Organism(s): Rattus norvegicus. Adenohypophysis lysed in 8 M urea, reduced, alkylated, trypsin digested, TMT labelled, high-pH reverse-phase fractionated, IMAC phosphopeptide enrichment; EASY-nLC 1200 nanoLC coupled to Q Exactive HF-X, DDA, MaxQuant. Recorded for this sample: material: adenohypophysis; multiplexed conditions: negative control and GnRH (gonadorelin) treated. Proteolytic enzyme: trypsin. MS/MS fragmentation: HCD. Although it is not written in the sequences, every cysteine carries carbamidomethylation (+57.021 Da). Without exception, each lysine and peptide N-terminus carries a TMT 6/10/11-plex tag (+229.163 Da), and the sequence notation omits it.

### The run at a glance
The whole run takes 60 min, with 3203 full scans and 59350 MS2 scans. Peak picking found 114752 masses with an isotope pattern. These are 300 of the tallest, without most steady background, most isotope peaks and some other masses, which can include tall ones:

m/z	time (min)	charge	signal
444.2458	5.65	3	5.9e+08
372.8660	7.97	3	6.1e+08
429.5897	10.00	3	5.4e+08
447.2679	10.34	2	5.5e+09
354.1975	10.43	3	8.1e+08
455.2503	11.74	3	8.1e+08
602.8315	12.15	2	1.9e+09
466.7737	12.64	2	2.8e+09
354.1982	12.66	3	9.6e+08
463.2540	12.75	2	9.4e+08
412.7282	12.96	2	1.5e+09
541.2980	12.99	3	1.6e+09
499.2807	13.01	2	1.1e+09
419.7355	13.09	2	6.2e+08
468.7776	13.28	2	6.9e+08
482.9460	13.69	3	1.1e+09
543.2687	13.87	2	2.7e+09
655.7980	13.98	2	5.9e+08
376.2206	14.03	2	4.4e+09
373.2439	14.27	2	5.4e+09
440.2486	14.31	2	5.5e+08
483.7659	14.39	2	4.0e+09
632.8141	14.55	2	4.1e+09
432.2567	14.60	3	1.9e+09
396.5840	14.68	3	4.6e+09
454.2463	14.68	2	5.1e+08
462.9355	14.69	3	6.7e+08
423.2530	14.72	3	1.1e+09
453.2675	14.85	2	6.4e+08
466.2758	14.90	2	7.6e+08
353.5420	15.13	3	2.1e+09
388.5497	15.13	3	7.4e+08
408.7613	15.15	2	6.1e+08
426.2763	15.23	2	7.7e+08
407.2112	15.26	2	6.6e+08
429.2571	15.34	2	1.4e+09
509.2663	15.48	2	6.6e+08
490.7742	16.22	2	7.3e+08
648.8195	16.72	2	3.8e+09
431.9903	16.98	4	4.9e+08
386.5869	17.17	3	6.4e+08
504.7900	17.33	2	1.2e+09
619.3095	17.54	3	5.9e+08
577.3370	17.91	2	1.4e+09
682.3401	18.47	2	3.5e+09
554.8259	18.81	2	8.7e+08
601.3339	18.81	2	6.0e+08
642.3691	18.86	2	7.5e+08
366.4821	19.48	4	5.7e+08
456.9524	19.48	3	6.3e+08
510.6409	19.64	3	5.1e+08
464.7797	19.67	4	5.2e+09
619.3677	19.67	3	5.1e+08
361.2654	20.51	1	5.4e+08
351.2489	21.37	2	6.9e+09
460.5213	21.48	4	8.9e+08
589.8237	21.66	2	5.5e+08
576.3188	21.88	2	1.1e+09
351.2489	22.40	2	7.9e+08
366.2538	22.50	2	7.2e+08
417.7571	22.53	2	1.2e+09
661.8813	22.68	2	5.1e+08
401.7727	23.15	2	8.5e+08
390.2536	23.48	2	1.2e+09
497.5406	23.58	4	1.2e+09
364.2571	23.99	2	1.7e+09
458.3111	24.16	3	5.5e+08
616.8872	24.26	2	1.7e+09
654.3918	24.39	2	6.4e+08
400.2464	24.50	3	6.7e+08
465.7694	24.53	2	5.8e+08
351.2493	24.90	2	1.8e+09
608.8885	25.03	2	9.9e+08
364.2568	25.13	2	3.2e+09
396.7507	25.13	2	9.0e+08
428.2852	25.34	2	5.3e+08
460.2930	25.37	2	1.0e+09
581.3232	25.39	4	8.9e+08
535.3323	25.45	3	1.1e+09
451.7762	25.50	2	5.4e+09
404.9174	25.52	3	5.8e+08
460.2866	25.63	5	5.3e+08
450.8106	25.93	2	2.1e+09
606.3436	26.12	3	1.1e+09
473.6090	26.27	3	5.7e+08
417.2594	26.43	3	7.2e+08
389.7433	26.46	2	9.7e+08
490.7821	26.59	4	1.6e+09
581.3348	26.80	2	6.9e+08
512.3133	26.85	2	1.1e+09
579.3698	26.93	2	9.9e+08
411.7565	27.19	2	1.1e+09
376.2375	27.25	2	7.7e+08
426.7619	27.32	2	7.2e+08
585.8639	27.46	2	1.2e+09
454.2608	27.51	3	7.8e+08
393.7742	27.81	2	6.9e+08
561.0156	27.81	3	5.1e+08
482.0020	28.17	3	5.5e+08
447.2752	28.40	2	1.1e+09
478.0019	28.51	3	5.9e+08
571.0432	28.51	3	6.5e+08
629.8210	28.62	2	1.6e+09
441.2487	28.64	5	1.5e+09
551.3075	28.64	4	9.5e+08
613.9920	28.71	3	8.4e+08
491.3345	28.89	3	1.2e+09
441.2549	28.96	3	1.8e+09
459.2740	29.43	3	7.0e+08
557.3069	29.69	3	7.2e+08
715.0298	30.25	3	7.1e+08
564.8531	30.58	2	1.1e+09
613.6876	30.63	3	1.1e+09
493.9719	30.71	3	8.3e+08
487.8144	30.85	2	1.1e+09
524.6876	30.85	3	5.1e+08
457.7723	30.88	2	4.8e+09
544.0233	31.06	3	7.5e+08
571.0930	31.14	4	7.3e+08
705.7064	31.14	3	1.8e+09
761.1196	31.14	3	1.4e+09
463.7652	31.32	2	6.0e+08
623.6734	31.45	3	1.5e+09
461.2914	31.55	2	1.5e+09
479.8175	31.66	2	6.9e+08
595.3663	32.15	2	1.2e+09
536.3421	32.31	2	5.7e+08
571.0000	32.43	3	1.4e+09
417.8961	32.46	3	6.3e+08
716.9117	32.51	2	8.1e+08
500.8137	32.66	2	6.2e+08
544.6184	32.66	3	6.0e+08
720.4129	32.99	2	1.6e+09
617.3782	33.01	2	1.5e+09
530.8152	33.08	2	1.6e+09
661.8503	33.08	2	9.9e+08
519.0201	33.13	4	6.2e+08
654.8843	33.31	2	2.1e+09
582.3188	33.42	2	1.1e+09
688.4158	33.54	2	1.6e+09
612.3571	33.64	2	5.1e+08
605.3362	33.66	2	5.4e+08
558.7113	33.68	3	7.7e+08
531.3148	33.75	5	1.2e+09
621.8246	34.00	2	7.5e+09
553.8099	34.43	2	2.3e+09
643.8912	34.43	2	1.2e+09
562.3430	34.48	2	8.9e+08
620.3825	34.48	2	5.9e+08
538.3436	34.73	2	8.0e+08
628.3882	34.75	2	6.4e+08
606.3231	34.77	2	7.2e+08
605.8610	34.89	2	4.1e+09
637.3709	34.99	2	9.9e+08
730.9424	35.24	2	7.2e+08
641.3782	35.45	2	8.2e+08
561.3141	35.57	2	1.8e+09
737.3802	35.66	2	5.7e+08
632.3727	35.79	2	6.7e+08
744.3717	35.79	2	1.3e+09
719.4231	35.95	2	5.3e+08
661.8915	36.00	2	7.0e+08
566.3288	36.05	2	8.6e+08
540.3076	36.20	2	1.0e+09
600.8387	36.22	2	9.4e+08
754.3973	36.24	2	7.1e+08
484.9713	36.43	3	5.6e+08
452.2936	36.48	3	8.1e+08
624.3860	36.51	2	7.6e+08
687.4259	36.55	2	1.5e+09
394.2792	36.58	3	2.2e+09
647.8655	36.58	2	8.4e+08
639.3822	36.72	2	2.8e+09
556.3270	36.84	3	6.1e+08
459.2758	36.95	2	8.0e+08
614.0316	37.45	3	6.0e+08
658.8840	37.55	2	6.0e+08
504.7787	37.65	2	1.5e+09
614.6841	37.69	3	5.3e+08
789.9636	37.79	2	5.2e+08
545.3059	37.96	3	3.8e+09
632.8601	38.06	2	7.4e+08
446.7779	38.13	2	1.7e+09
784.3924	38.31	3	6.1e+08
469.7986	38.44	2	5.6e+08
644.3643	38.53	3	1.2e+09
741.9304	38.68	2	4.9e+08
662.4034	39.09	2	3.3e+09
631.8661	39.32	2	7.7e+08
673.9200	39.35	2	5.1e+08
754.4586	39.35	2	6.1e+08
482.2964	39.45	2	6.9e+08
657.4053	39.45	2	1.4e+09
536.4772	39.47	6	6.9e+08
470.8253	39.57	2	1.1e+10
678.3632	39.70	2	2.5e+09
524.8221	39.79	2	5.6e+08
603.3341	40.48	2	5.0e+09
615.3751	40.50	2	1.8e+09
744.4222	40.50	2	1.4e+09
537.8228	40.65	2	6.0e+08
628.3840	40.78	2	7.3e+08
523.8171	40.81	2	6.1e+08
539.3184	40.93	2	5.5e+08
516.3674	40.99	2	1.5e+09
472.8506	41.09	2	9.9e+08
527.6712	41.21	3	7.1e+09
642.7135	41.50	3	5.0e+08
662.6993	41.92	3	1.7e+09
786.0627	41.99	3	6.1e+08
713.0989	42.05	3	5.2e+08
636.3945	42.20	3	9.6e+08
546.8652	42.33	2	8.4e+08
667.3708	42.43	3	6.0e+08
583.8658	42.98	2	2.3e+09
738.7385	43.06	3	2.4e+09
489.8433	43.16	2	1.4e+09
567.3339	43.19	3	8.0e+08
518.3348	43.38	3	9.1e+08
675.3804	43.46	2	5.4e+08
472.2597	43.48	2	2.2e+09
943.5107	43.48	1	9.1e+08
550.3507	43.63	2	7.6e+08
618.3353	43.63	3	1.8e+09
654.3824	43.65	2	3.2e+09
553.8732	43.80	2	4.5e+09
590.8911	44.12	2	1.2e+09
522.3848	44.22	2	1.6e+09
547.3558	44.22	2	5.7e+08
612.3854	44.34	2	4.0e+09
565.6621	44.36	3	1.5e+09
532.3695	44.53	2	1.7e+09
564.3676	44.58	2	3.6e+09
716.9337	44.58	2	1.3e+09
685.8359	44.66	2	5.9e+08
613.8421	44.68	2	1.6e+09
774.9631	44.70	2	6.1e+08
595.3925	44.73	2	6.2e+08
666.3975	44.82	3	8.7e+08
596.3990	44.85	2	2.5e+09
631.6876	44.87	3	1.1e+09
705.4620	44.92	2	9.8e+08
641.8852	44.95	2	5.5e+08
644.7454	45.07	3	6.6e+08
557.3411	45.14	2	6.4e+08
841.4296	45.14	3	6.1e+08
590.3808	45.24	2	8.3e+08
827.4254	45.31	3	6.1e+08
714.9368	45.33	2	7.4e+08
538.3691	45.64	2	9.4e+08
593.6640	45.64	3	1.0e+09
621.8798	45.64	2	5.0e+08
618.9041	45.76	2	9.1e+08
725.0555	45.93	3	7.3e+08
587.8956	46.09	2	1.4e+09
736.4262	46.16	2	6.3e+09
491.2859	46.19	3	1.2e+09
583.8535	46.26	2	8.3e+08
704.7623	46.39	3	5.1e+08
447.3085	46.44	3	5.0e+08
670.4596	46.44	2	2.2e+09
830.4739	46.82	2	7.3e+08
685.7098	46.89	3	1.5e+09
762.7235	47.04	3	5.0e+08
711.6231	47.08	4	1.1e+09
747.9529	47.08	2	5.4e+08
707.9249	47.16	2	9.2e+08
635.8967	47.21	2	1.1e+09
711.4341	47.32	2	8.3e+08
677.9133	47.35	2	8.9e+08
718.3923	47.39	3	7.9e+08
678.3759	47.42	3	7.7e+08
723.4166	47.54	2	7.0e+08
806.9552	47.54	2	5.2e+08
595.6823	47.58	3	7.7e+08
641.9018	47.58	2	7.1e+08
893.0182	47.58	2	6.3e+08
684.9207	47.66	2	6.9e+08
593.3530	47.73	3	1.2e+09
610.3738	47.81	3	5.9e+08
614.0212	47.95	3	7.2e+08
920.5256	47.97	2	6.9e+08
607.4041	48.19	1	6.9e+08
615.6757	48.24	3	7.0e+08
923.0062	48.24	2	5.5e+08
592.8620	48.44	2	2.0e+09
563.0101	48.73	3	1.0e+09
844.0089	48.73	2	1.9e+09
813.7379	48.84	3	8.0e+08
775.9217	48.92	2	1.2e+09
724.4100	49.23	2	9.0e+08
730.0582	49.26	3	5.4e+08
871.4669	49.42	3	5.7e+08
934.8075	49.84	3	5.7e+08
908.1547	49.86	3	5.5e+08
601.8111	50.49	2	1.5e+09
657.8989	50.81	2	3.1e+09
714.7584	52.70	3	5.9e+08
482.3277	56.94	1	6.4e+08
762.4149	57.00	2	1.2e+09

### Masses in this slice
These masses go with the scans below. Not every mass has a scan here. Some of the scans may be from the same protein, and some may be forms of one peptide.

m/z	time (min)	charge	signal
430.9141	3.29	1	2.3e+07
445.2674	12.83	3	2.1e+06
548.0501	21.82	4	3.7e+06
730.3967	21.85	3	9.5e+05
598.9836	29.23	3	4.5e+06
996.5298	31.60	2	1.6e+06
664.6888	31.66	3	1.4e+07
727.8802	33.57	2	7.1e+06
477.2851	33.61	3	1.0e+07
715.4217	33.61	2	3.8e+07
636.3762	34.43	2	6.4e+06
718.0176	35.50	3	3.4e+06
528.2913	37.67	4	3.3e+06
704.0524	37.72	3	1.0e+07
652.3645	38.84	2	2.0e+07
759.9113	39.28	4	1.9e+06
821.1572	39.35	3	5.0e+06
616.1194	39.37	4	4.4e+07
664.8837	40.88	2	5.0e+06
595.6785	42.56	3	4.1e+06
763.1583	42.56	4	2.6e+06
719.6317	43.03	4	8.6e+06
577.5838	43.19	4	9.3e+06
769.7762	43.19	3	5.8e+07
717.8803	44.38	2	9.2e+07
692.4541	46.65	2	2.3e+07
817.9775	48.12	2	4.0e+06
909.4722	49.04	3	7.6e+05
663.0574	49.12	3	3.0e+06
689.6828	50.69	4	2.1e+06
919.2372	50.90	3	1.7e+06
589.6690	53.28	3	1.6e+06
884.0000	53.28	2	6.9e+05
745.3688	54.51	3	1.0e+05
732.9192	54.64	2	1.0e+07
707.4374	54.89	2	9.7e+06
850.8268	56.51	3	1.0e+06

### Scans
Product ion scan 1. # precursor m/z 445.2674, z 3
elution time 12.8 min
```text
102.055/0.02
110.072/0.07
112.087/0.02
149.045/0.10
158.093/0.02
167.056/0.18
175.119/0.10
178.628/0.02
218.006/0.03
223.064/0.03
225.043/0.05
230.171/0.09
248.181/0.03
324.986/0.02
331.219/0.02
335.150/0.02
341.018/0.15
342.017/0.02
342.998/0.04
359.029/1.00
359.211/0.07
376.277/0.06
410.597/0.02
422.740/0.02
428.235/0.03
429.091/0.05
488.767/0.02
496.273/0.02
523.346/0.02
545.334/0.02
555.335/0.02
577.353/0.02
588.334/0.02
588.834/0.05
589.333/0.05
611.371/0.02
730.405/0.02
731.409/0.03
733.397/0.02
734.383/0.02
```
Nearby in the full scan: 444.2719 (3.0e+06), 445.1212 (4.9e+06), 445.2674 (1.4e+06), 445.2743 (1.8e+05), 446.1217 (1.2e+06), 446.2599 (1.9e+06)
Plausible peptides:
* RLEESNK	90%
Protein: Golgin A3 (Golga3, D3ZLD5)
Matched peaks:
imm. E	102.06
imm. R-NH3	112.09
intact tag	230.17
y1	376.28
b5^2	422.74
y3	577.35
b3-NH3	611.37

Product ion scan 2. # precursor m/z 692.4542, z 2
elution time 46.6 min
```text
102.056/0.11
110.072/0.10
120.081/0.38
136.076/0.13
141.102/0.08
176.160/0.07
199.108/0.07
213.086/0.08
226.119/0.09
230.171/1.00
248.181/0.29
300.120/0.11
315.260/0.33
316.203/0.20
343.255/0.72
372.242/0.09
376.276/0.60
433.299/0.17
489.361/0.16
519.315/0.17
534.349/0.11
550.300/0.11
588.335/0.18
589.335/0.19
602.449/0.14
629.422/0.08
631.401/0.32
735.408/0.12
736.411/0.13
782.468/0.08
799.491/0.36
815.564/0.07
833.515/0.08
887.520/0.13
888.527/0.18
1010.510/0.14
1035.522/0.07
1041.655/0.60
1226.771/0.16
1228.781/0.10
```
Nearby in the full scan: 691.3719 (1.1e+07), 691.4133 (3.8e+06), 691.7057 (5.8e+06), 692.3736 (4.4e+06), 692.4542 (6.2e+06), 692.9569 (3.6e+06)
Plausible peptides:
* LPENVLLK	99%
Protein: Geranylgeranyl transferase type-2 subunit alpha (Rabggta, Q08602)
Matched peaks:
imm. E	102.06
intact tag	230.17
a1	315.26
b1	343.26
y1	376.28
y2	489.36
y3	602.45
b5	782.47
y5	815.56
y7	1041.66

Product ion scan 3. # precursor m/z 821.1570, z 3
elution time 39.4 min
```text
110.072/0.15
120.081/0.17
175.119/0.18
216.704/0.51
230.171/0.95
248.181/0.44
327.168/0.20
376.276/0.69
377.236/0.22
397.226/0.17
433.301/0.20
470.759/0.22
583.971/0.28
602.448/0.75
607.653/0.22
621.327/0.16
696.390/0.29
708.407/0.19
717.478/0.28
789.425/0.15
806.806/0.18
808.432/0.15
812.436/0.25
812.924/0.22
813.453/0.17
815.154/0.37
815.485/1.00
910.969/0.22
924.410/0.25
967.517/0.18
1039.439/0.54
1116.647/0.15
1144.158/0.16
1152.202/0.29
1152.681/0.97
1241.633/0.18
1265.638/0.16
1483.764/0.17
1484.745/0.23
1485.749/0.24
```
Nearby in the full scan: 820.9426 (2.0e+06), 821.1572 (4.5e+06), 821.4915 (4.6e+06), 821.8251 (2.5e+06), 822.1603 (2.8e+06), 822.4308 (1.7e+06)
Plausible peptides:
* ASTLLRDEELEEIKK	60%
* PGVLPPRRPERPVGPLTHTR	10%
Another sequence also explains some of the peaks.
Protein: Calcineurin B homologous protein 1 (Chp1, P61023), if the peptide is right
Matched peaks (first sequence):
intact tag	230.17
y1	376.28
b12^2	808.43
parent-H2O^3	815.15
parent-NH3^3	815.49

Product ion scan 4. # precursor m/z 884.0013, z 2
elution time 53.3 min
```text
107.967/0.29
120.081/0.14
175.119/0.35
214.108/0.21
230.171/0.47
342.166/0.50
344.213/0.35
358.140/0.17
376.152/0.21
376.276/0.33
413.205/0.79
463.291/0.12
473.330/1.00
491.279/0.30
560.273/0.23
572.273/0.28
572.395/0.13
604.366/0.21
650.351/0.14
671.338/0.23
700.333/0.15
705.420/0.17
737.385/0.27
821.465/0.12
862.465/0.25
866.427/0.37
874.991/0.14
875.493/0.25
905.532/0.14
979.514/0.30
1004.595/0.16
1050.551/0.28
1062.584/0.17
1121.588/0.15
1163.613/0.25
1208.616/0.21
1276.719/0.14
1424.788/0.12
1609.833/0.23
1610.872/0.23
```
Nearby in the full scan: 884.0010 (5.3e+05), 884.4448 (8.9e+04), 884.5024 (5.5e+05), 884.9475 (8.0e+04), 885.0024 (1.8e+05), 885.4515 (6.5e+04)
Plausible peptides:
* NFLTSLVTGLSTER	99%
Protein: E3 ubiquitin-protein ligase listerin (Ltn1, F1M9Q3)
Matched peaks:
imm. F	120.08
y1	175.12
intact tag	230.17
b1	344.21
a2	463.29
b2	491.28
b3	604.37
b4	705.42
y8	862.47
parent-H2O^2	874.99
parent-NH3^2	875.49
b6	905.53
b7	1004.60
y10	1062.58
y11	1163.61
y12	1276.72

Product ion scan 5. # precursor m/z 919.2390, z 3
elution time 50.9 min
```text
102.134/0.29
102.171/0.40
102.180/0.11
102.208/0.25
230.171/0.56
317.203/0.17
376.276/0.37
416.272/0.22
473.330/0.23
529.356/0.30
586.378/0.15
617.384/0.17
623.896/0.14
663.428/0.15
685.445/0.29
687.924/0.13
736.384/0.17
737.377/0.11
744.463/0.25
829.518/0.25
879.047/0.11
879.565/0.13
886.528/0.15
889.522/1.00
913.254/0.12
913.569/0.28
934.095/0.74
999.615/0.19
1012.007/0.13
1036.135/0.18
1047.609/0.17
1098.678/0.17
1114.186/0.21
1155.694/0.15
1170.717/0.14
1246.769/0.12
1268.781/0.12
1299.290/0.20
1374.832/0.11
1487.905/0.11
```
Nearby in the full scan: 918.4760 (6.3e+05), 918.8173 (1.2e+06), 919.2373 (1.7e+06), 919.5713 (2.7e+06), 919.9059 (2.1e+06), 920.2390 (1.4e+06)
Plausible peptides:
* SVLGVSNLVGILQKPESSLK	99%
Protein: E3 ubiquitin-protein ligase listerin (Ltn1, F1M9Q3)
Matched peaks:
intact tag	230.17
b1	317.20
y1	376.28
b2	416.27
b3	529.36
b4	586.38
y7^2	623.90
y4	663.43
b5	685.45
y8^2	687.92
y9^2	744.46
y11^2	829.52
y12^2	879.05
b7	886.53
y6	889.52
parent-NH3^3	913.57
b14^2	934.10
b8	999.62
y15^2	1036.14
b9	1098.68
y17^2	1114.19
b10	1155.69
y18^2	1170.72
y7	1246.77
b11	1268.78
y8	1374.83
y9	1487.91

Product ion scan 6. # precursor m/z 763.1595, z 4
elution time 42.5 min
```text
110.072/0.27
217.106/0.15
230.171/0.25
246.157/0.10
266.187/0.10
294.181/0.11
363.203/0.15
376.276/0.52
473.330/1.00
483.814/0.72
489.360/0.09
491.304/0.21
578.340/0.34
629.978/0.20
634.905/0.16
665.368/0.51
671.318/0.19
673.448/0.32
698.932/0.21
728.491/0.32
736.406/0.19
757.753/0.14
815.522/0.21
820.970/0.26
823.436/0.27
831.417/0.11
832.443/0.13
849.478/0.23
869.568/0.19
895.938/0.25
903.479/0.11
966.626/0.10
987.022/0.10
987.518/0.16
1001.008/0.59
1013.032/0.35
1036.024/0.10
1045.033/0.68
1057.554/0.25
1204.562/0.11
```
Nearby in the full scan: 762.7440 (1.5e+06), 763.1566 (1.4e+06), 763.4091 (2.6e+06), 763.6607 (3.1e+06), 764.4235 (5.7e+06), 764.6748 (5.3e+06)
Plausible peptides:
* GHAGSINEVAFHPDEPIILSASSDK	90%
Protein: U5 small nuclear ribonucleoprotein 40 kDa protein (Snrnp40, D4A944)
Matched peaks:
imm. H	110.07
intact tag	230.17
y2^2	246.16
y1	376.28
y2	491.30
y3	578.34
b16^3	629.98
y4	665.37
y5	736.41
y6	823.44
b14^2	831.42
b15^2	895.94
b17^2	1001.01
b18^2	1057.55

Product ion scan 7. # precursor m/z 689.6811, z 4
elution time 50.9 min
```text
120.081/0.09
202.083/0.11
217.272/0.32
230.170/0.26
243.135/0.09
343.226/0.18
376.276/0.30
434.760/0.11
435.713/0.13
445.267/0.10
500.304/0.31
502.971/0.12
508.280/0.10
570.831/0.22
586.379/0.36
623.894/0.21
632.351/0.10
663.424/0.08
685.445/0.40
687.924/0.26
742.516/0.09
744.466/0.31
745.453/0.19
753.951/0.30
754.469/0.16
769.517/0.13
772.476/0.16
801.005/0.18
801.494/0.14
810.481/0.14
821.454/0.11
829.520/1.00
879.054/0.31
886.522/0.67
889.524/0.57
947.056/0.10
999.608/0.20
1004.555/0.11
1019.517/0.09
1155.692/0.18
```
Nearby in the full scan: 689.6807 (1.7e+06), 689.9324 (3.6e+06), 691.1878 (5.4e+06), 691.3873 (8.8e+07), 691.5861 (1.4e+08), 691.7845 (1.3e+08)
The same neutral mass as scan 5, at another charge and at about the same time. The peaks in common include scan 5's y1, y4, y6, y7^2, y8^2, y9^2, y11^2 and y12^2.
Plausible peptides:
* SVLGVSNLVGILQKPESSLK	99%
Protein: E3 ubiquitin-protein ligase listerin (Ltn1, F1M9Q3)
Matched peaks:
int. SN	202.08
intact tag	230.17
y1	376.28
y6^2	445.27
b4	586.38
y7^2	623.89
y4	663.42
b5	685.45
y8^2	687.92
y9^2	744.47
b6-H2O	754.47
b6	772.48
y10^2	801.01
y11^2	829.52
y12^2	879.05
b7	886.52
y6	889.52
b8	999.61
b10	1155.69

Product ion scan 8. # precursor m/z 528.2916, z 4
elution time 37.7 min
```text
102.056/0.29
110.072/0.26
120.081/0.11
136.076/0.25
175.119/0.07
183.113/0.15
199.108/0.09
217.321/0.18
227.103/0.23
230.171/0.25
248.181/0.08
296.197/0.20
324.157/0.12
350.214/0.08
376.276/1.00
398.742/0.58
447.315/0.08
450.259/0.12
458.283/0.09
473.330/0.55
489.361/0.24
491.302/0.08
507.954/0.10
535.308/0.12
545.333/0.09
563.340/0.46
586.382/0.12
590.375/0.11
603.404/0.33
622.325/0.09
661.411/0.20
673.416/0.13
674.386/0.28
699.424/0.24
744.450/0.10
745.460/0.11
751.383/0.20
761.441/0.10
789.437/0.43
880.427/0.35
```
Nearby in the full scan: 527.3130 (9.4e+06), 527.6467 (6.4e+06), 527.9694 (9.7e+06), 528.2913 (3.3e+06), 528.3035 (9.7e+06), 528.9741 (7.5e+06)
Plausible peptides:
* LMAELPQHDQDNLK	90%
Protein: E3 ubiquitin-protein ligase listerin (Ltn1, F1M9Q3)
Matched peaks:
imm. E	102.06
imm. H	110.07
intact tag	230.17
y1	376.28
y2	489.36
b3	545.33
y3-NH3	586.38
y3	603.40

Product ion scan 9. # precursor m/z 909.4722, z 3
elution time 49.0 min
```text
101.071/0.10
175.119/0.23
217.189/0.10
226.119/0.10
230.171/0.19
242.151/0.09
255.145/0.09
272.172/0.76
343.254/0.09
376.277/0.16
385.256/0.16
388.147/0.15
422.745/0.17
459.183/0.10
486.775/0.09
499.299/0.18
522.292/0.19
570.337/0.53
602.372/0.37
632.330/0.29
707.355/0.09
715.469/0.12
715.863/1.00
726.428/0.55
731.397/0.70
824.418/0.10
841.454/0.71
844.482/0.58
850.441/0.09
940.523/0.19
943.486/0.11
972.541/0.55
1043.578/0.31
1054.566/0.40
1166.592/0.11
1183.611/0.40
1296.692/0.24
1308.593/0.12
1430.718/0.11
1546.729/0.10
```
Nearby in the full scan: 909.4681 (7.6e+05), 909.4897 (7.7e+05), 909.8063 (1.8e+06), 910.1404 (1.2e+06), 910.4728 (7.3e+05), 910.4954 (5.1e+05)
Plausible peptides:
* CLEVLQASDNALENVDGVANLPR	99%
Protein: Geranylgeranyl transferase type-2 subunit alpha (Rabggta, Q08602)
Matched peaks:
imm. Q	101.07
y1	175.12
intact tag	230.17
int. LQ	242.15
y2-NH3	255.15
y2	272.17
y3	385.26
int. ASDN	388.15
y4	499.30
y5	570.34
b3	632.33
y7	726.43
b4	731.40
y8	841.45
b5	844.48
y9	940.52
b6	972.54
b7	1043.58
y10	1054.57
y11-NH3	1166.59
y11	1183.61
y12	1296.69
b11	1430.72

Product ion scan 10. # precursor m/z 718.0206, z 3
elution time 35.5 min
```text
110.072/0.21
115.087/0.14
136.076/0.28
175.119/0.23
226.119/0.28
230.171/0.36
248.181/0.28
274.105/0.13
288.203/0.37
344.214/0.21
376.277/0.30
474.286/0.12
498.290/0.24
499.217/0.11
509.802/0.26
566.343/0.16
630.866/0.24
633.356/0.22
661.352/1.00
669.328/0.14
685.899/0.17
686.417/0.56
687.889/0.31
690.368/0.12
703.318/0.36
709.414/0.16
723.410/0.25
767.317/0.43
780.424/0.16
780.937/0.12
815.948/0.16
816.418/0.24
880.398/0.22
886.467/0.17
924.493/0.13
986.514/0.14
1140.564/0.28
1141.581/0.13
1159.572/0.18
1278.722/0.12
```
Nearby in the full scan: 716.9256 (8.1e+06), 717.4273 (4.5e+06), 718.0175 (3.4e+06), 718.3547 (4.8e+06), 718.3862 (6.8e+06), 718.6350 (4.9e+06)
Plausible peptides:
* NPGYPQSEGLLGECM(ox)VR	99%
Protein: Endophilin-A2 (Sh3gl1, O35964)
Matched peaks:
imm. Y	136.08
y1	175.12
intact tag	230.17
int. SEG	274.11
b1	344.21
b3	498.29
int. PQSEG	499.22
a4	633.36
b4	661.35
y6-CH4SO	703.32
y6	767.32
y7	880.40
b6	886.47
y9-CH4SO	986.51
b9	1159.57

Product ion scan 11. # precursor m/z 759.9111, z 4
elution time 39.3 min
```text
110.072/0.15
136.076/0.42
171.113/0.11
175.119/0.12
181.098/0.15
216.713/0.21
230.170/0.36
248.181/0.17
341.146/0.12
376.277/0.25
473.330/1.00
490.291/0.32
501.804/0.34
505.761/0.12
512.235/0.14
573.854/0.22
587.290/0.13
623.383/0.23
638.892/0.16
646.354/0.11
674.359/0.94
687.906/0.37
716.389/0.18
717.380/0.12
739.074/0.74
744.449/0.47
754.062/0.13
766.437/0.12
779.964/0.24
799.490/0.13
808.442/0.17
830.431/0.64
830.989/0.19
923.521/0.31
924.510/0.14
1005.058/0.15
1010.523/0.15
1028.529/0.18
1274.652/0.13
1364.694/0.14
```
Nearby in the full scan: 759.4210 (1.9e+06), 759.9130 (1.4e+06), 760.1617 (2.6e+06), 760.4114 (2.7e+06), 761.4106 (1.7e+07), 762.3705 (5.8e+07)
Plausible peptides:
* LM(ox)PENPTYGETAIEVSNKDPK	99%
Protein: E3 ubiquitin-protein ligase listerin (Ltn1, F1M9Q3)
Matched peaks:
imm. Y	136.08
intact tag	230.17
int. PEN	341.15
y1	376.28
y2	473.33
b2	490.29
y6^2	573.85
y7^2	623.38
y8^2	687.91
b4	716.39
y9^2	744.45
b5-CH4SO	766.44
y10^2	779.96
b5	830.43
y13^2	923.52
y14^2	1005.06
b7-H2O	1010.52
b7	1028.53

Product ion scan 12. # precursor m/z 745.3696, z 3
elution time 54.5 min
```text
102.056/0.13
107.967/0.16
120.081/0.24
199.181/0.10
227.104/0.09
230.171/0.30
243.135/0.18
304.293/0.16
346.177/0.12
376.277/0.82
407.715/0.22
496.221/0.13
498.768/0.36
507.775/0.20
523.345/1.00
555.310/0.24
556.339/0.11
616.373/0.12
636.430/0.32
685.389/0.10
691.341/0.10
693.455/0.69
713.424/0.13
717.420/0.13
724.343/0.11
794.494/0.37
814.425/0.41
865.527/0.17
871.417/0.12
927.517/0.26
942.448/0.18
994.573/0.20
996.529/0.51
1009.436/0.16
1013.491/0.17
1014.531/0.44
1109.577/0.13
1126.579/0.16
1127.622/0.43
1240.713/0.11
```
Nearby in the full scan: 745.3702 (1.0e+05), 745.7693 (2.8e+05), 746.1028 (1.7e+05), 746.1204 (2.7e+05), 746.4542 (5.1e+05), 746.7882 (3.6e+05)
Plausible peptides:
* SSSAECSAVIAAFFECLR	90%
Protein: E3 ubiquitin-protein ligase listerin (Ltn1, F1M9Q3)
Matched peaks:
imm. E	102.06
imm. F	120.08
intact tag	230.17
b5	691.34
y5	724.34
y6	871.42
y7	942.45
b8	1009.44
y8	1013.49
y9	1126.58

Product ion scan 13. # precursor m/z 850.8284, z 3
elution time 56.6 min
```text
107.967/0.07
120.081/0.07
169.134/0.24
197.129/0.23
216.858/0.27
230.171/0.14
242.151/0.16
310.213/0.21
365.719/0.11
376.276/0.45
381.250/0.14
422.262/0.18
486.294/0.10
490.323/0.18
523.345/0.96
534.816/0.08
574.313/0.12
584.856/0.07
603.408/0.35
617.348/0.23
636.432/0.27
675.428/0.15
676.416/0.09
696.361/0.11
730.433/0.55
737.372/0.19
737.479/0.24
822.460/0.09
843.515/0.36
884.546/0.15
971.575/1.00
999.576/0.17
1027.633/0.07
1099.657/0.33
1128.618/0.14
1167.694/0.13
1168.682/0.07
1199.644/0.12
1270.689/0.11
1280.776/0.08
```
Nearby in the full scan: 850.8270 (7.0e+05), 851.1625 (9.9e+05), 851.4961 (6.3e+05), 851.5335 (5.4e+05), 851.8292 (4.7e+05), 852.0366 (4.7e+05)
Plausible peptides:
* TSQAILQPVLAAEDFTIFK	99%
Protein: Cilia- and flagella-associated protein 36 (Cfap36, Q4V8E4)
Matched peaks:
imm. F	120.08
int. PV-CO	169.13
int. PV	197.13
intact tag	230.17
int. LQ	242.15
int. PVL	310.21
y1	376.28
int. PVLA	381.25
y2	523.35
b4	617.35
y3	636.43
b5	730.43
y4	737.48
b6	843.52
y5	884.55
b7	971.58
y6	999.58
y7	1128.62
b9	1167.69
y8	1199.64
y9	1270.69
b10	1280.78

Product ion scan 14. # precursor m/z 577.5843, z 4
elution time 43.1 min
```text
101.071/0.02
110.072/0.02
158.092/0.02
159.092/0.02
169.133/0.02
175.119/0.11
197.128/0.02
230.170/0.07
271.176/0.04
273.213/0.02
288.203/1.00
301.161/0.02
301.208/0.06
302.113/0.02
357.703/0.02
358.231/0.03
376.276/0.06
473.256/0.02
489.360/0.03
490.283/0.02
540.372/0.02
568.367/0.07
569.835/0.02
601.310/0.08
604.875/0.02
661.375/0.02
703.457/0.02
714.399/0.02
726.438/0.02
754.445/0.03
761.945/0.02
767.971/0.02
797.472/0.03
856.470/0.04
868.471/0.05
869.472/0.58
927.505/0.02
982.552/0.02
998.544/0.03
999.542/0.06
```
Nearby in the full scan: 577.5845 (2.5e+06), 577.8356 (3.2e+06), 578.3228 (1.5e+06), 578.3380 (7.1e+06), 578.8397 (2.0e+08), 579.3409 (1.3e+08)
Plausible peptides:
* DQQLAALQQEHLDVIK	90%
Protein: Golgin A3 (Golga3, D3ZLD5)
Matched peaks:
imm. Q	101.07
imm. H	110.07
intact tag	230.17
y1	376.28
b2	473.26
y2	489.36
b3	601.31
y9-NH3^2	661.38
y4	703.46
b4	714.40
y11^2	761.95
y12^2	797.47
b6	856.47

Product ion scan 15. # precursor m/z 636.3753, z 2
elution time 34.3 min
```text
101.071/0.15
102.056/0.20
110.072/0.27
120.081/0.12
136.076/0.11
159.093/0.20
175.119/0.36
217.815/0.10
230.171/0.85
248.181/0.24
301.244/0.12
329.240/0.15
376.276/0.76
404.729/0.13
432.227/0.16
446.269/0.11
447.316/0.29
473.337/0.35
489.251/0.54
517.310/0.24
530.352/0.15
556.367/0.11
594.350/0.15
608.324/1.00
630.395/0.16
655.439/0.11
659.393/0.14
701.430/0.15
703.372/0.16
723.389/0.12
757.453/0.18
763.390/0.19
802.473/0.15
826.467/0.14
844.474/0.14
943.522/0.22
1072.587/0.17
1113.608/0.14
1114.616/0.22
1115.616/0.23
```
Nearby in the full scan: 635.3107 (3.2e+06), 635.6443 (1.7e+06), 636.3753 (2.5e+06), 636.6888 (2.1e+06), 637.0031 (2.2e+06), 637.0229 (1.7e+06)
Plausible peptides:
* VGVAVQQWR	99%
Protein: E3 ubiquitin-protein ligase listerin (Ltn1, F1M9Q3)
Matched peaks:
imm. Q	101.07
imm. W	159.09
y1	175.12
intact tag	230.17
a1	301.24
b1	329.24
y3	489.25
b4	556.37
b5	655.44
y8	943.52
Likely also present: M(ox)ITGDSQETAIAIASR, charge 3, m/z 637.00; its peaks: y5 517.31, y6 630.40, y7 701.43, b5 763.39

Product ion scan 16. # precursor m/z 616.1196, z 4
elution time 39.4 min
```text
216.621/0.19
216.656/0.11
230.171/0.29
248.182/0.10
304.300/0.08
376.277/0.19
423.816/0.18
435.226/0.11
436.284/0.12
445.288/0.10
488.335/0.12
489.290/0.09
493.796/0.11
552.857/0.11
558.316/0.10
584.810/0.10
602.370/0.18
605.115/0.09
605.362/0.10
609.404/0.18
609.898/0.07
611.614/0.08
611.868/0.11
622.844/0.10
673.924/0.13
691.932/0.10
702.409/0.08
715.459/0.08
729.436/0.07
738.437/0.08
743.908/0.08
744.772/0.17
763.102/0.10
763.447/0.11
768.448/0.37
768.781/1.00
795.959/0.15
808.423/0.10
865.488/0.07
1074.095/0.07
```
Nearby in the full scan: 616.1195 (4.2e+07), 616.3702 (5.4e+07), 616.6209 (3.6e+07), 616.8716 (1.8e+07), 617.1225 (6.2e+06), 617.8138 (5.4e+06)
Plausible peptides:
* ASTLLRDEELEEIKK	99%
Protein: Calcineurin B homologous protein 1 (Chp1, P61023)
Matched peaks:
intact tag	230.17
y1	376.28
y3^2	423.82
b6^2	436.28
y4^2	488.34
b3	489.29
b7^2	493.80
y5^2	552.86
b8^2	558.32
b4	602.37
y6^2	609.40
parent-H2O^4	611.61
parent-NH3^4	611.87
b9^2	622.84
y7^2	673.92
b5	715.46
y8-H2O^2	729.44
y8^2	738.44
b11^2	743.91
y9^2	795.96
b12^2	808.42
y10-NH3^2	865.49

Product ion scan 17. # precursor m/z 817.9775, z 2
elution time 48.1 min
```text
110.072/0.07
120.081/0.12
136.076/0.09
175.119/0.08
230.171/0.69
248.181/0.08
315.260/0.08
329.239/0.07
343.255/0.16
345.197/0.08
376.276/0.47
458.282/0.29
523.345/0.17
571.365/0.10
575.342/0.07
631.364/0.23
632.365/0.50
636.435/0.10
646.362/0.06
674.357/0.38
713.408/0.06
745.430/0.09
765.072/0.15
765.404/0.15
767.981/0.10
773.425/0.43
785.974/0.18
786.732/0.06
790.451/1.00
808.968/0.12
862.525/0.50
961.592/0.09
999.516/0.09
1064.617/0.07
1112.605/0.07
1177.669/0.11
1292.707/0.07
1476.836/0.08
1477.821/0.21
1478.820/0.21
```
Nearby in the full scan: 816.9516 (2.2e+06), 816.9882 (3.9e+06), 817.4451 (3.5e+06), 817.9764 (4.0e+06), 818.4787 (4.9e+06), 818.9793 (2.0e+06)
Plausible peptides:
* LDSEVPEIFK	99%
Protein: Prospero homeobox 1 (Prox1, A0A8I6A8R7)
Matched peaks:
imm. F	120.08
intact tag	230.17
a1	315.26
b1	343.26
y1	376.28
b2	458.28
y2	523.35
y3	636.44
a4	646.36
b4	674.36
a5	745.43
b5	773.43
parent-H2O^2	808.97
y5	862.53
y6	961.59
b7	999.52
b8	1112.61
y8	1177.67
y9	1292.71

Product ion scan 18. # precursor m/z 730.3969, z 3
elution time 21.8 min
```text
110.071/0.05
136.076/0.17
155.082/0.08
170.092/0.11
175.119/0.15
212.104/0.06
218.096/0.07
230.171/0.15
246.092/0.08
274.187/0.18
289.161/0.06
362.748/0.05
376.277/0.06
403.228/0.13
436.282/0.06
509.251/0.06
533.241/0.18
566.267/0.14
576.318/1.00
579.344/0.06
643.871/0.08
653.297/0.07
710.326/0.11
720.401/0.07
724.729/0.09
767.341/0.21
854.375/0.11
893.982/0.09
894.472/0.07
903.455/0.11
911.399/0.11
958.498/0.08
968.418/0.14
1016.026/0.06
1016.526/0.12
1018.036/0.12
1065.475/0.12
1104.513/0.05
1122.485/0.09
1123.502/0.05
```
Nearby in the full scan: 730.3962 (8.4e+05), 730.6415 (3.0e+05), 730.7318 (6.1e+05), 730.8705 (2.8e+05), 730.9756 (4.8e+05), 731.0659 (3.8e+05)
Plausible peptides:
* KHFSQAEGSQLDEVR	99%
Protein: E3 ubiquitin-protein transferase MAEA (Maea, Q5RKJ1)
Matched peaks:
imm. H	110.07
y1	175.12
intact tag	230.17
y2	274.19
b2^2	362.75
y3	403.23
b3^2	436.28
b6^2	579.34
b7^2	643.87
parent-NH3^3	724.73
b12^2	893.98
y8	903.46
b13^2	958.50

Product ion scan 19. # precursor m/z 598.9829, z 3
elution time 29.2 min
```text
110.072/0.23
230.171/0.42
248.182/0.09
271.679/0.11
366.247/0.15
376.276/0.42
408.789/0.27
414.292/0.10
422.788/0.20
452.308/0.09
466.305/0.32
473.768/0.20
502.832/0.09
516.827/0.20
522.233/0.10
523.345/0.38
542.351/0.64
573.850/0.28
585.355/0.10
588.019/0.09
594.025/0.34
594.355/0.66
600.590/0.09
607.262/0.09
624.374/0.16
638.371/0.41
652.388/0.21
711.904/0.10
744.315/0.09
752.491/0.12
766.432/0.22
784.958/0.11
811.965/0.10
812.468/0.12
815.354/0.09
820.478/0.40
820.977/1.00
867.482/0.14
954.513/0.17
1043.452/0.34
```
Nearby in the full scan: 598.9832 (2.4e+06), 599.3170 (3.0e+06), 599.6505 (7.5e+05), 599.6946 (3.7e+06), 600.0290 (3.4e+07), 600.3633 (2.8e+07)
Plausible peptides:
* LAQPLPMAHCANSR	90%
Protein: E3 ubiquitin-protein transferase MAEA (Maea, Q5RKJ1)
Matched peaks:
imm. H	110.07
intact tag	230.17
b2	414.29
y9^2	522.23
b3	542.35
y5	607.26
y6	744.32
b5	752.49
y7	815.35
y9	1043.45

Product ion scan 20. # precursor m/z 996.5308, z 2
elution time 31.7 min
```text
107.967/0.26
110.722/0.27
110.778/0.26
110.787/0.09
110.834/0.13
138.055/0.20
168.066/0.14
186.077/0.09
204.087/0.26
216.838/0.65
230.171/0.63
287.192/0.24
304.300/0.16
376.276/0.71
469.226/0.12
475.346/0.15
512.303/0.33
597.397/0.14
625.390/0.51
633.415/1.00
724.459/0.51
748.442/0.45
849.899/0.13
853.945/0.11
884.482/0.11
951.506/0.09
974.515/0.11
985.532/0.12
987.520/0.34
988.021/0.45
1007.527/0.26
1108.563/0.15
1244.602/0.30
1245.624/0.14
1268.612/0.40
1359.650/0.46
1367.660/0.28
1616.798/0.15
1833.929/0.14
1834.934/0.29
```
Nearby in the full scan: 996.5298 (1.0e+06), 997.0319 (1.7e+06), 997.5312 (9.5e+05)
Plausible peptides:
* GPQLVCTGSDDGTVK	99%
Protein: U5 small nuclear ribonucleoprotein 40 kDa protein (Snrnp40, D4A944)
Matched peaks:
intact tag	230.17
b1	287.19
y1	376.28
y2	475.35
b3	512.30
a4	597.40
b4	625.39
y4	633.42
b5	724.46
y5	748.44
b6	884.48
b7	985.53
parent-H2O^2	987.52
parent-NH3^2	988.02
y8	1007.53
y9	1108.56
b10	1244.60
y10	1268.61
b11	1359.65
y11	1367.66
b14	1616.80

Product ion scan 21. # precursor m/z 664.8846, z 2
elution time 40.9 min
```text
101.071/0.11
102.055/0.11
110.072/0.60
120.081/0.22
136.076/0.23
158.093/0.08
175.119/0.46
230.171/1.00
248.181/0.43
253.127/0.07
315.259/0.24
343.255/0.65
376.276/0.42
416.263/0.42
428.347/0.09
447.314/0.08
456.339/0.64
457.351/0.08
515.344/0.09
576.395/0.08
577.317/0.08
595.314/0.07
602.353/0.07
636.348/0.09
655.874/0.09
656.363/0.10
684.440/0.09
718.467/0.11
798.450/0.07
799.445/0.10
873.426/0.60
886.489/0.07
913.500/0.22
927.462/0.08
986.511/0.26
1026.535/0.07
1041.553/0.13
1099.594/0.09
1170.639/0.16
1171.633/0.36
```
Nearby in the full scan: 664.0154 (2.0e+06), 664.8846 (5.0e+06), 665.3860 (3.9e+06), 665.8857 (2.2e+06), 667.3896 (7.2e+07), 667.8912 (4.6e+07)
Plausible peptides:
* LLPMNDQIR	99%
Protein: Uracil phosphoribosyltransferase homolog (Uprt, A0A8I6G3Q5)
Matched peaks:
imm. Q	101.07
y1-NH3	158.09
y1	175.12
intact tag	230.17
a1	315.26
b1	343.26
y3	416.26
a2	428.35
b2	456.34
parent-H2O^2	655.87
parent-NH3^2	656.36
y7	873.43
b6	913.50
y8	986.51
b7	1041.55

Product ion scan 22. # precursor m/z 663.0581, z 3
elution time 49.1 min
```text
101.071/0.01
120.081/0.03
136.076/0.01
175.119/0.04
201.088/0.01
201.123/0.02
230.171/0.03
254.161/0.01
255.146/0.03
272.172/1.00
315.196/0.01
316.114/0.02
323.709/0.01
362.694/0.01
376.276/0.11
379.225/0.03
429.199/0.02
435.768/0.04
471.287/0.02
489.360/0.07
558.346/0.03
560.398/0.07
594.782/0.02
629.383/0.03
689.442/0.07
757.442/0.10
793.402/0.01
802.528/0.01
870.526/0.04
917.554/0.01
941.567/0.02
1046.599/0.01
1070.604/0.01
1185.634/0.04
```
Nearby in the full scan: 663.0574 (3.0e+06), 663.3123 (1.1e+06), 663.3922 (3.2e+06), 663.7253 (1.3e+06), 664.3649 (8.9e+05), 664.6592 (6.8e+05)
Plausible peptides:
* VTQAQLAEDIEALK	99%
Protein: Transmembrane and coiled-coil domain family 3 (Tmcc3, A0ABK0LNJ4)
Matched peaks:
imm. Q	101.07
intact tag	230.17
int. AED	316.11
y1	376.28
int. LAED	429.20
y2	489.36
b3	558.35
y3	560.40
b4	629.38
y4	689.44
b5	757.44
y5	802.53
b6	870.53
y6	917.55
b7	941.57
y7	1046.60
b8	1070.60
b9	1185.63

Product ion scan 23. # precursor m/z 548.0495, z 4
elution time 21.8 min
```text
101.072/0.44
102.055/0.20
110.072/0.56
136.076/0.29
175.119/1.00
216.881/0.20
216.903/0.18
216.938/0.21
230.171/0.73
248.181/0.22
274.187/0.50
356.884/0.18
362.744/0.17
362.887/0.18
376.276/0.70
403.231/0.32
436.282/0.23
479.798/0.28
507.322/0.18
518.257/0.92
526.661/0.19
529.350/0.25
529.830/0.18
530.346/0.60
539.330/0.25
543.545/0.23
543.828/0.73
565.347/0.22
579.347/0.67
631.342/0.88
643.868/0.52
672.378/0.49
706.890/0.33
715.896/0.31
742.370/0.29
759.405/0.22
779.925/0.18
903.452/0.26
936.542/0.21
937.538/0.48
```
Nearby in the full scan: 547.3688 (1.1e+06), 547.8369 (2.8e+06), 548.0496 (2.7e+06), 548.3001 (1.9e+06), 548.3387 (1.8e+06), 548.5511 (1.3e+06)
The same neutral mass as scan 18, at another charge and at about the same time. Recurring here: scan 18's b2^2, b3^2, b6^2, b7^2, y1, y2, y3 and y8.
Plausible peptides:
* KHFSQAEGSQLDEVR	99%
Protein: E3 ubiquitin-protein transferase MAEA (Maea, Q5RKJ1)
Matched peaks:
imm. Q	101.07
imm. E	102.06
imm. H	110.07
y1	175.12
intact tag	230.17
y2	274.19
b2^2	362.74
b5^3	362.89
y3	403.23
b3^2	436.28
b4^2	479.80
y4	518.26
parent-H2O^4	543.55
b5^2	543.83
b6^2	579.35
y5	631.34
b7^2	643.87
b8^2	672.38
b9-H2O^2	706.89
b9^2	715.90
y6-NH3	742.37
y6	759.41
b10^2	779.93
y8	903.45

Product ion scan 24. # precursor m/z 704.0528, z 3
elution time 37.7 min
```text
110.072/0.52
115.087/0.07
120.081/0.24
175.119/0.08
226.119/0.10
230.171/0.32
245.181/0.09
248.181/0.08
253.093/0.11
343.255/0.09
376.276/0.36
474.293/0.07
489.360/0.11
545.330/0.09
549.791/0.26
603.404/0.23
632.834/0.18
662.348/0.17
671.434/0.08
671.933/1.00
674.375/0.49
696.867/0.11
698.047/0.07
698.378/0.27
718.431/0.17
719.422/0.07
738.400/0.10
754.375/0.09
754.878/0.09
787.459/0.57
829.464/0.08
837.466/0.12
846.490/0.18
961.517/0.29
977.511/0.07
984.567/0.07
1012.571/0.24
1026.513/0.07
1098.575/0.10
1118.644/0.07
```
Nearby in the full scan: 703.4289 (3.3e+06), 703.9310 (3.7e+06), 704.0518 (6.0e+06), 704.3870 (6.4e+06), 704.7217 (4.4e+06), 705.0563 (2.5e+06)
The same neutral mass as scan 8, at another charge and at about the same time. Recurring here: that scan's b3, y1, y2 and y3.
Plausible peptides:
* LMAELPQHDQDNLK	99%
Protein: E3 ubiquitin-protein ligase listerin (Ltn1, F1M9Q3)
Matched peaks:
imm. H	110.07
int. PQ	226.12
intact tag	230.17
y2^2	245.18
int. HD	253.09
b1	343.26
y1	376.28
b2	474.29
y2	489.36
b3	545.33
y7^2	549.79
y3	603.40
b9^2	632.83
y9^2	662.35
b4	674.38
b10^2	696.87
parent-H2O^3	698.05
parent-NH3^3	698.38
y4	718.43
b11^2	754.38
b11^2 isotope	754.88
b5	787.46
y5-NH3	829.46
y5	846.49
y6	961.52
b7	1012.57
y7	1098.58

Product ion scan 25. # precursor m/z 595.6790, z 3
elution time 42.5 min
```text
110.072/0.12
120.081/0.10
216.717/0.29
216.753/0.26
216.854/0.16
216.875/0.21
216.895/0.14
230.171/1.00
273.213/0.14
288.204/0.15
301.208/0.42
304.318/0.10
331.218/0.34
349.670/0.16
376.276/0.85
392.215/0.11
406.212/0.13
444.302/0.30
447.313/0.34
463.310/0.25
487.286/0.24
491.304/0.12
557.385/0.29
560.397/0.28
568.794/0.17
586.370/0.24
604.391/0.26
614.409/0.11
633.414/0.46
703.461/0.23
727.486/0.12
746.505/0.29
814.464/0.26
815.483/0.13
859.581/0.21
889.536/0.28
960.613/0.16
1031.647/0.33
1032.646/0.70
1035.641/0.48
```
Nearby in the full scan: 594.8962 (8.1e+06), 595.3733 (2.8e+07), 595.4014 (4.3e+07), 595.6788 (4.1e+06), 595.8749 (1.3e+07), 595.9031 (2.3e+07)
Plausible peptides:
* EHN(deam)SILETALAK	65%
Protein: Golgin A3 (Golga3, D3ZLD5), if the peptide is right
Matched peaks:
imm. H	110.07
intact tag	230.17
a1	331.22
b4^2	349.67
y1	376.28
b5^2	406.21
y2	447.31
y3	560.40
b8-H2O^2	568.79
y4-NH3	614.41

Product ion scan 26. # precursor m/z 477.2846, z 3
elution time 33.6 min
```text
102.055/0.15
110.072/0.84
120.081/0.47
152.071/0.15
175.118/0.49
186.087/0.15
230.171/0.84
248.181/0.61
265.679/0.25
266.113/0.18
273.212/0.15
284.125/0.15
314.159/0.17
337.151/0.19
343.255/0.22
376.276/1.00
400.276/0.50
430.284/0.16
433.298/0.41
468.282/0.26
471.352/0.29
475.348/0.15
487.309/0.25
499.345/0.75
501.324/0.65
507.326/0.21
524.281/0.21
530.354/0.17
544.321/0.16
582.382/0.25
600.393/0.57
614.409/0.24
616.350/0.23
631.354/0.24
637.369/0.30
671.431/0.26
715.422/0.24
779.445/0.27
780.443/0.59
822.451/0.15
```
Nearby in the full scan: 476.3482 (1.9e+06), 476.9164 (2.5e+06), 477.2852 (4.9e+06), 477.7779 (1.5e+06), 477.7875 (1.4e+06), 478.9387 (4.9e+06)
Plausible peptides:
* LTGLGQSNAALR	99%
Protein: Golgin A3 (Golga3, D3ZLD5)
Matched peaks:
y1	175.12
intact tag	230.17
b1	343.26
b3	501.32
y5	544.32
b4	614.41
y6	631.35
b5	671.43
parent^2	715.42

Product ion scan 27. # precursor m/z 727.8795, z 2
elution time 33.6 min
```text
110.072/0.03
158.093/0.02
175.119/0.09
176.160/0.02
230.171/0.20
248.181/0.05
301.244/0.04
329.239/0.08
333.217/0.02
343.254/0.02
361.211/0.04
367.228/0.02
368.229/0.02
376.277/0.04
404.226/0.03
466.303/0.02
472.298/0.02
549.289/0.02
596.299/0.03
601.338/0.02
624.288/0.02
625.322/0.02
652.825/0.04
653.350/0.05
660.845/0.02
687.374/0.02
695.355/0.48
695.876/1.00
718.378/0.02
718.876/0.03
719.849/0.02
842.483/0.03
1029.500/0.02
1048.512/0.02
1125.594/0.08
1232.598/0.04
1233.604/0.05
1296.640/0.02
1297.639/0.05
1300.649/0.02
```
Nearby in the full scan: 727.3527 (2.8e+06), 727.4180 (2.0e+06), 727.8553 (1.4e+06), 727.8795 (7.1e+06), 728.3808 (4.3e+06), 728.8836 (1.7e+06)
Plausible peptides:
* LEEQLM(ox)QYR	90%
Protein: Golgin A3 (Golga3, D3ZLD5)
Matched peaks:
y1-NH3	158.09
y1	175.12
intact tag	230.17
b1	343.25
b2	472.30
b3	601.34
parent-CH4SO^2	695.88
parent-H2O^2	718.88
b5	842.48
y8-CH4SO	1048.51

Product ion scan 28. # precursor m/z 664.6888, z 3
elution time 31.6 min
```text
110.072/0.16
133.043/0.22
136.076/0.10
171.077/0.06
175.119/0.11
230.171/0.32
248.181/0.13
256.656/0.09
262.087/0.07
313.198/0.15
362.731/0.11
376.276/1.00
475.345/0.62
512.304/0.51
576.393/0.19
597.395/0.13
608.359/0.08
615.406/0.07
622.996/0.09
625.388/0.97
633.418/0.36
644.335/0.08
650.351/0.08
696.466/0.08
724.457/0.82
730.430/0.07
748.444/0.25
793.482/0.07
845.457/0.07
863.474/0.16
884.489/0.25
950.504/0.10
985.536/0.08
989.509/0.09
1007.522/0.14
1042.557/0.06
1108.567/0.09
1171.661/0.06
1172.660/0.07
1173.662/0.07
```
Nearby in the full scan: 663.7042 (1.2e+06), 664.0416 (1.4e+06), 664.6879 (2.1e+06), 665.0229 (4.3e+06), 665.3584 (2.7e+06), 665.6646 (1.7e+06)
Same neutral mass as scan 20, at another charge and at about the same time. The peaks in common include that scan's b6, b7, y1, y2, y4, y5, y8 and y9.
Plausible peptides:
* GPQLVCTGSDDGTVK	99%
Protein: U5 small nuclear ribonucleoprotein 40 kDa protein (Snrnp40, D4A944)
Matched peaks:
imm. C(cam)	133.04
intact tag	230.17
int. CT	262.09
y1	376.28
y2	475.35
b3	512.30
y3	576.39
a4	597.40
b4-NH3	608.36
y4-H2O	615.41
b4	625.39
y4	633.42
a5	696.47
b5	724.46
y5-H2O	730.43
y5	748.44
y6-H2O	845.46
y6	863.47
b6	884.49
y7	950.50
b7	985.54
y8-H2O	989.51
y8	1007.52
b8	1042.56
y9	1108.57

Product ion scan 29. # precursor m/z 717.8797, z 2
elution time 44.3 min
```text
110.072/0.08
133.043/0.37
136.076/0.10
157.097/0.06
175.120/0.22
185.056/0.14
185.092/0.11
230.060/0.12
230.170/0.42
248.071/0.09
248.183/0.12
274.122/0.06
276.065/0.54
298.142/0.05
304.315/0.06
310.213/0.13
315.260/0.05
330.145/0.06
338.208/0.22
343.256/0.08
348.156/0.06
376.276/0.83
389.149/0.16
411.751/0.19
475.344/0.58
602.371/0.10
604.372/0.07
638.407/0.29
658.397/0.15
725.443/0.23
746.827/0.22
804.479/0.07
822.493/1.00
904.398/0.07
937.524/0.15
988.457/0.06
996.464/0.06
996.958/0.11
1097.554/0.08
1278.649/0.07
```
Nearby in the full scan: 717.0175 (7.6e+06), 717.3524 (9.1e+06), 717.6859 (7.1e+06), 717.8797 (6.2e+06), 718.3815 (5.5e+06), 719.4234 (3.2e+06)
Plausible peptides: no peptide assigned

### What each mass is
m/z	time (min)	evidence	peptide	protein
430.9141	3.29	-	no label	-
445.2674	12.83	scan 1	RLEESNK	Golga3
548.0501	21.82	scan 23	KHFSQAEGSQLDEVR	Maea
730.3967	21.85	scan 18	KHFSQAEGSQLDEVR	Maea
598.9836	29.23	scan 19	LAQPLPMAHCANSR	Maea
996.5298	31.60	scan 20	GPQLVCTGSDDGTVK	Snrnp40
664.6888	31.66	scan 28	GPQLVCTGSDDGTVK	Snrnp40
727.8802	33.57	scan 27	LEEQLM(ox)QYR	Golga3
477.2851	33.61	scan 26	LTGLGQSNAALR	Golga3
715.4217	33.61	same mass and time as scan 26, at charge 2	LTGLGQSNAALR	Golga3
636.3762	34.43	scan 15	VGVAVQQWR	Ltn1
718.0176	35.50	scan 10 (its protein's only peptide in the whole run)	NPGYPQSEGLLGECM(ox)VR	Sh3gl1 (rests on one peptide)
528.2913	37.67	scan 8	LMAELPQHDQDNLK	Ltn1
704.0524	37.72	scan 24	LMAELPQHDQDNLK	Ltn1
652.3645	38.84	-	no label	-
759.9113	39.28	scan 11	LM(ox)PENPTYGETAIEVSNKDPK	Ltn1
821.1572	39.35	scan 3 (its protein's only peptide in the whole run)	ASTLLRDEELEEIKK (uncertain)	Chp1, if the peptide is right (rests on one peptide)
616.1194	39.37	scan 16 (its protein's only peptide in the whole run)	ASTLLRDEELEEIKK	Chp1 (rests on one peptide)
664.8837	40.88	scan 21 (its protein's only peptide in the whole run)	LLPMNDQIR	Uprt (rests on one peptide)
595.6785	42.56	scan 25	EHN(deam)SILETALAK (uncertain)	Golga3, if the peptide is right
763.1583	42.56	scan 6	GHAGSINEVAFHPDEPIILSASSDK	Snrnp40
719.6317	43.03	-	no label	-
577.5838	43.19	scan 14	DQQLAALQQEHLDVIK	Golga3
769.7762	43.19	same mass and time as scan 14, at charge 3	DQQLAALQQEHLDVIK	Golga3
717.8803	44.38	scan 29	no label	-
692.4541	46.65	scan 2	LPENVLLK	Rabggta
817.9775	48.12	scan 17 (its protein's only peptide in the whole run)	LDSEVPEIFK	Prox1 (rests on one peptide)
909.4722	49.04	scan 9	CLEVLQASDNALENVDGVANLPR	Rabggta
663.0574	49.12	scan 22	VTQAQLAEDIEALK	Tmcc3
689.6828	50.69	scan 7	SVLGVSNLVGILQKPESSLK	Ltn1
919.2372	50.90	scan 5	SVLGVSNLVGILQKPESSLK	Ltn1
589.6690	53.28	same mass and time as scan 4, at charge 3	NFLTSLVTGLSTER	Ltn1
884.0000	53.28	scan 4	NFLTSLVTGLSTER	Ltn1
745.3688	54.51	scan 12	SSSAECSAVIAAFFECLR	Ltn1
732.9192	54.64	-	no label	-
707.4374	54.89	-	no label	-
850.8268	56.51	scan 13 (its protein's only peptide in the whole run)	TSQAILQPVLAAEDFTIFK	Cfap36 (rests on one peptide)

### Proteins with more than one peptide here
- Scans 1, 14, 26 and 27: 4 peptides of Golgin A3 (Golga3, D3ZLD5). These scans cover residues 158-166, 705-720, 1098-1104 and 1117-1128 of its 1487 residues. Scan 25 may belong here too.
- Scans 2 and 9: 2 peptides of Geranylgeranyl transferase type-2 subunit alpha (Rabggta, Q08602). These scans cover residues 203-210 and 487-509 of its 567 residues.
- Scans 4, 5, 7, 8, 11, 12, 15 and 24: 6 peptides of E3 ubiquitin-protein ligase listerin (Ltn1, F1M9Q3). These scans cover residues 415-428, 431-448, 542-561, 1440-1453, 1551-1571 and 1701-1709 of its 1798 residues.
- Scans 6, 20 and 28: 2 peptides of U5 small nuclear ribonucleoprotein 40 kDa protein (Snrnp40, D4A944). These scans cover residues 206-220 and 368-392 of its 400 residues.
- Scans 18, 19 and 23: 2 peptides of E3 ubiquitin-protein transferase MAEA (Maea, Q5RKJ1). These scans cover residues 223-237 and 324-337 of its 396 residues.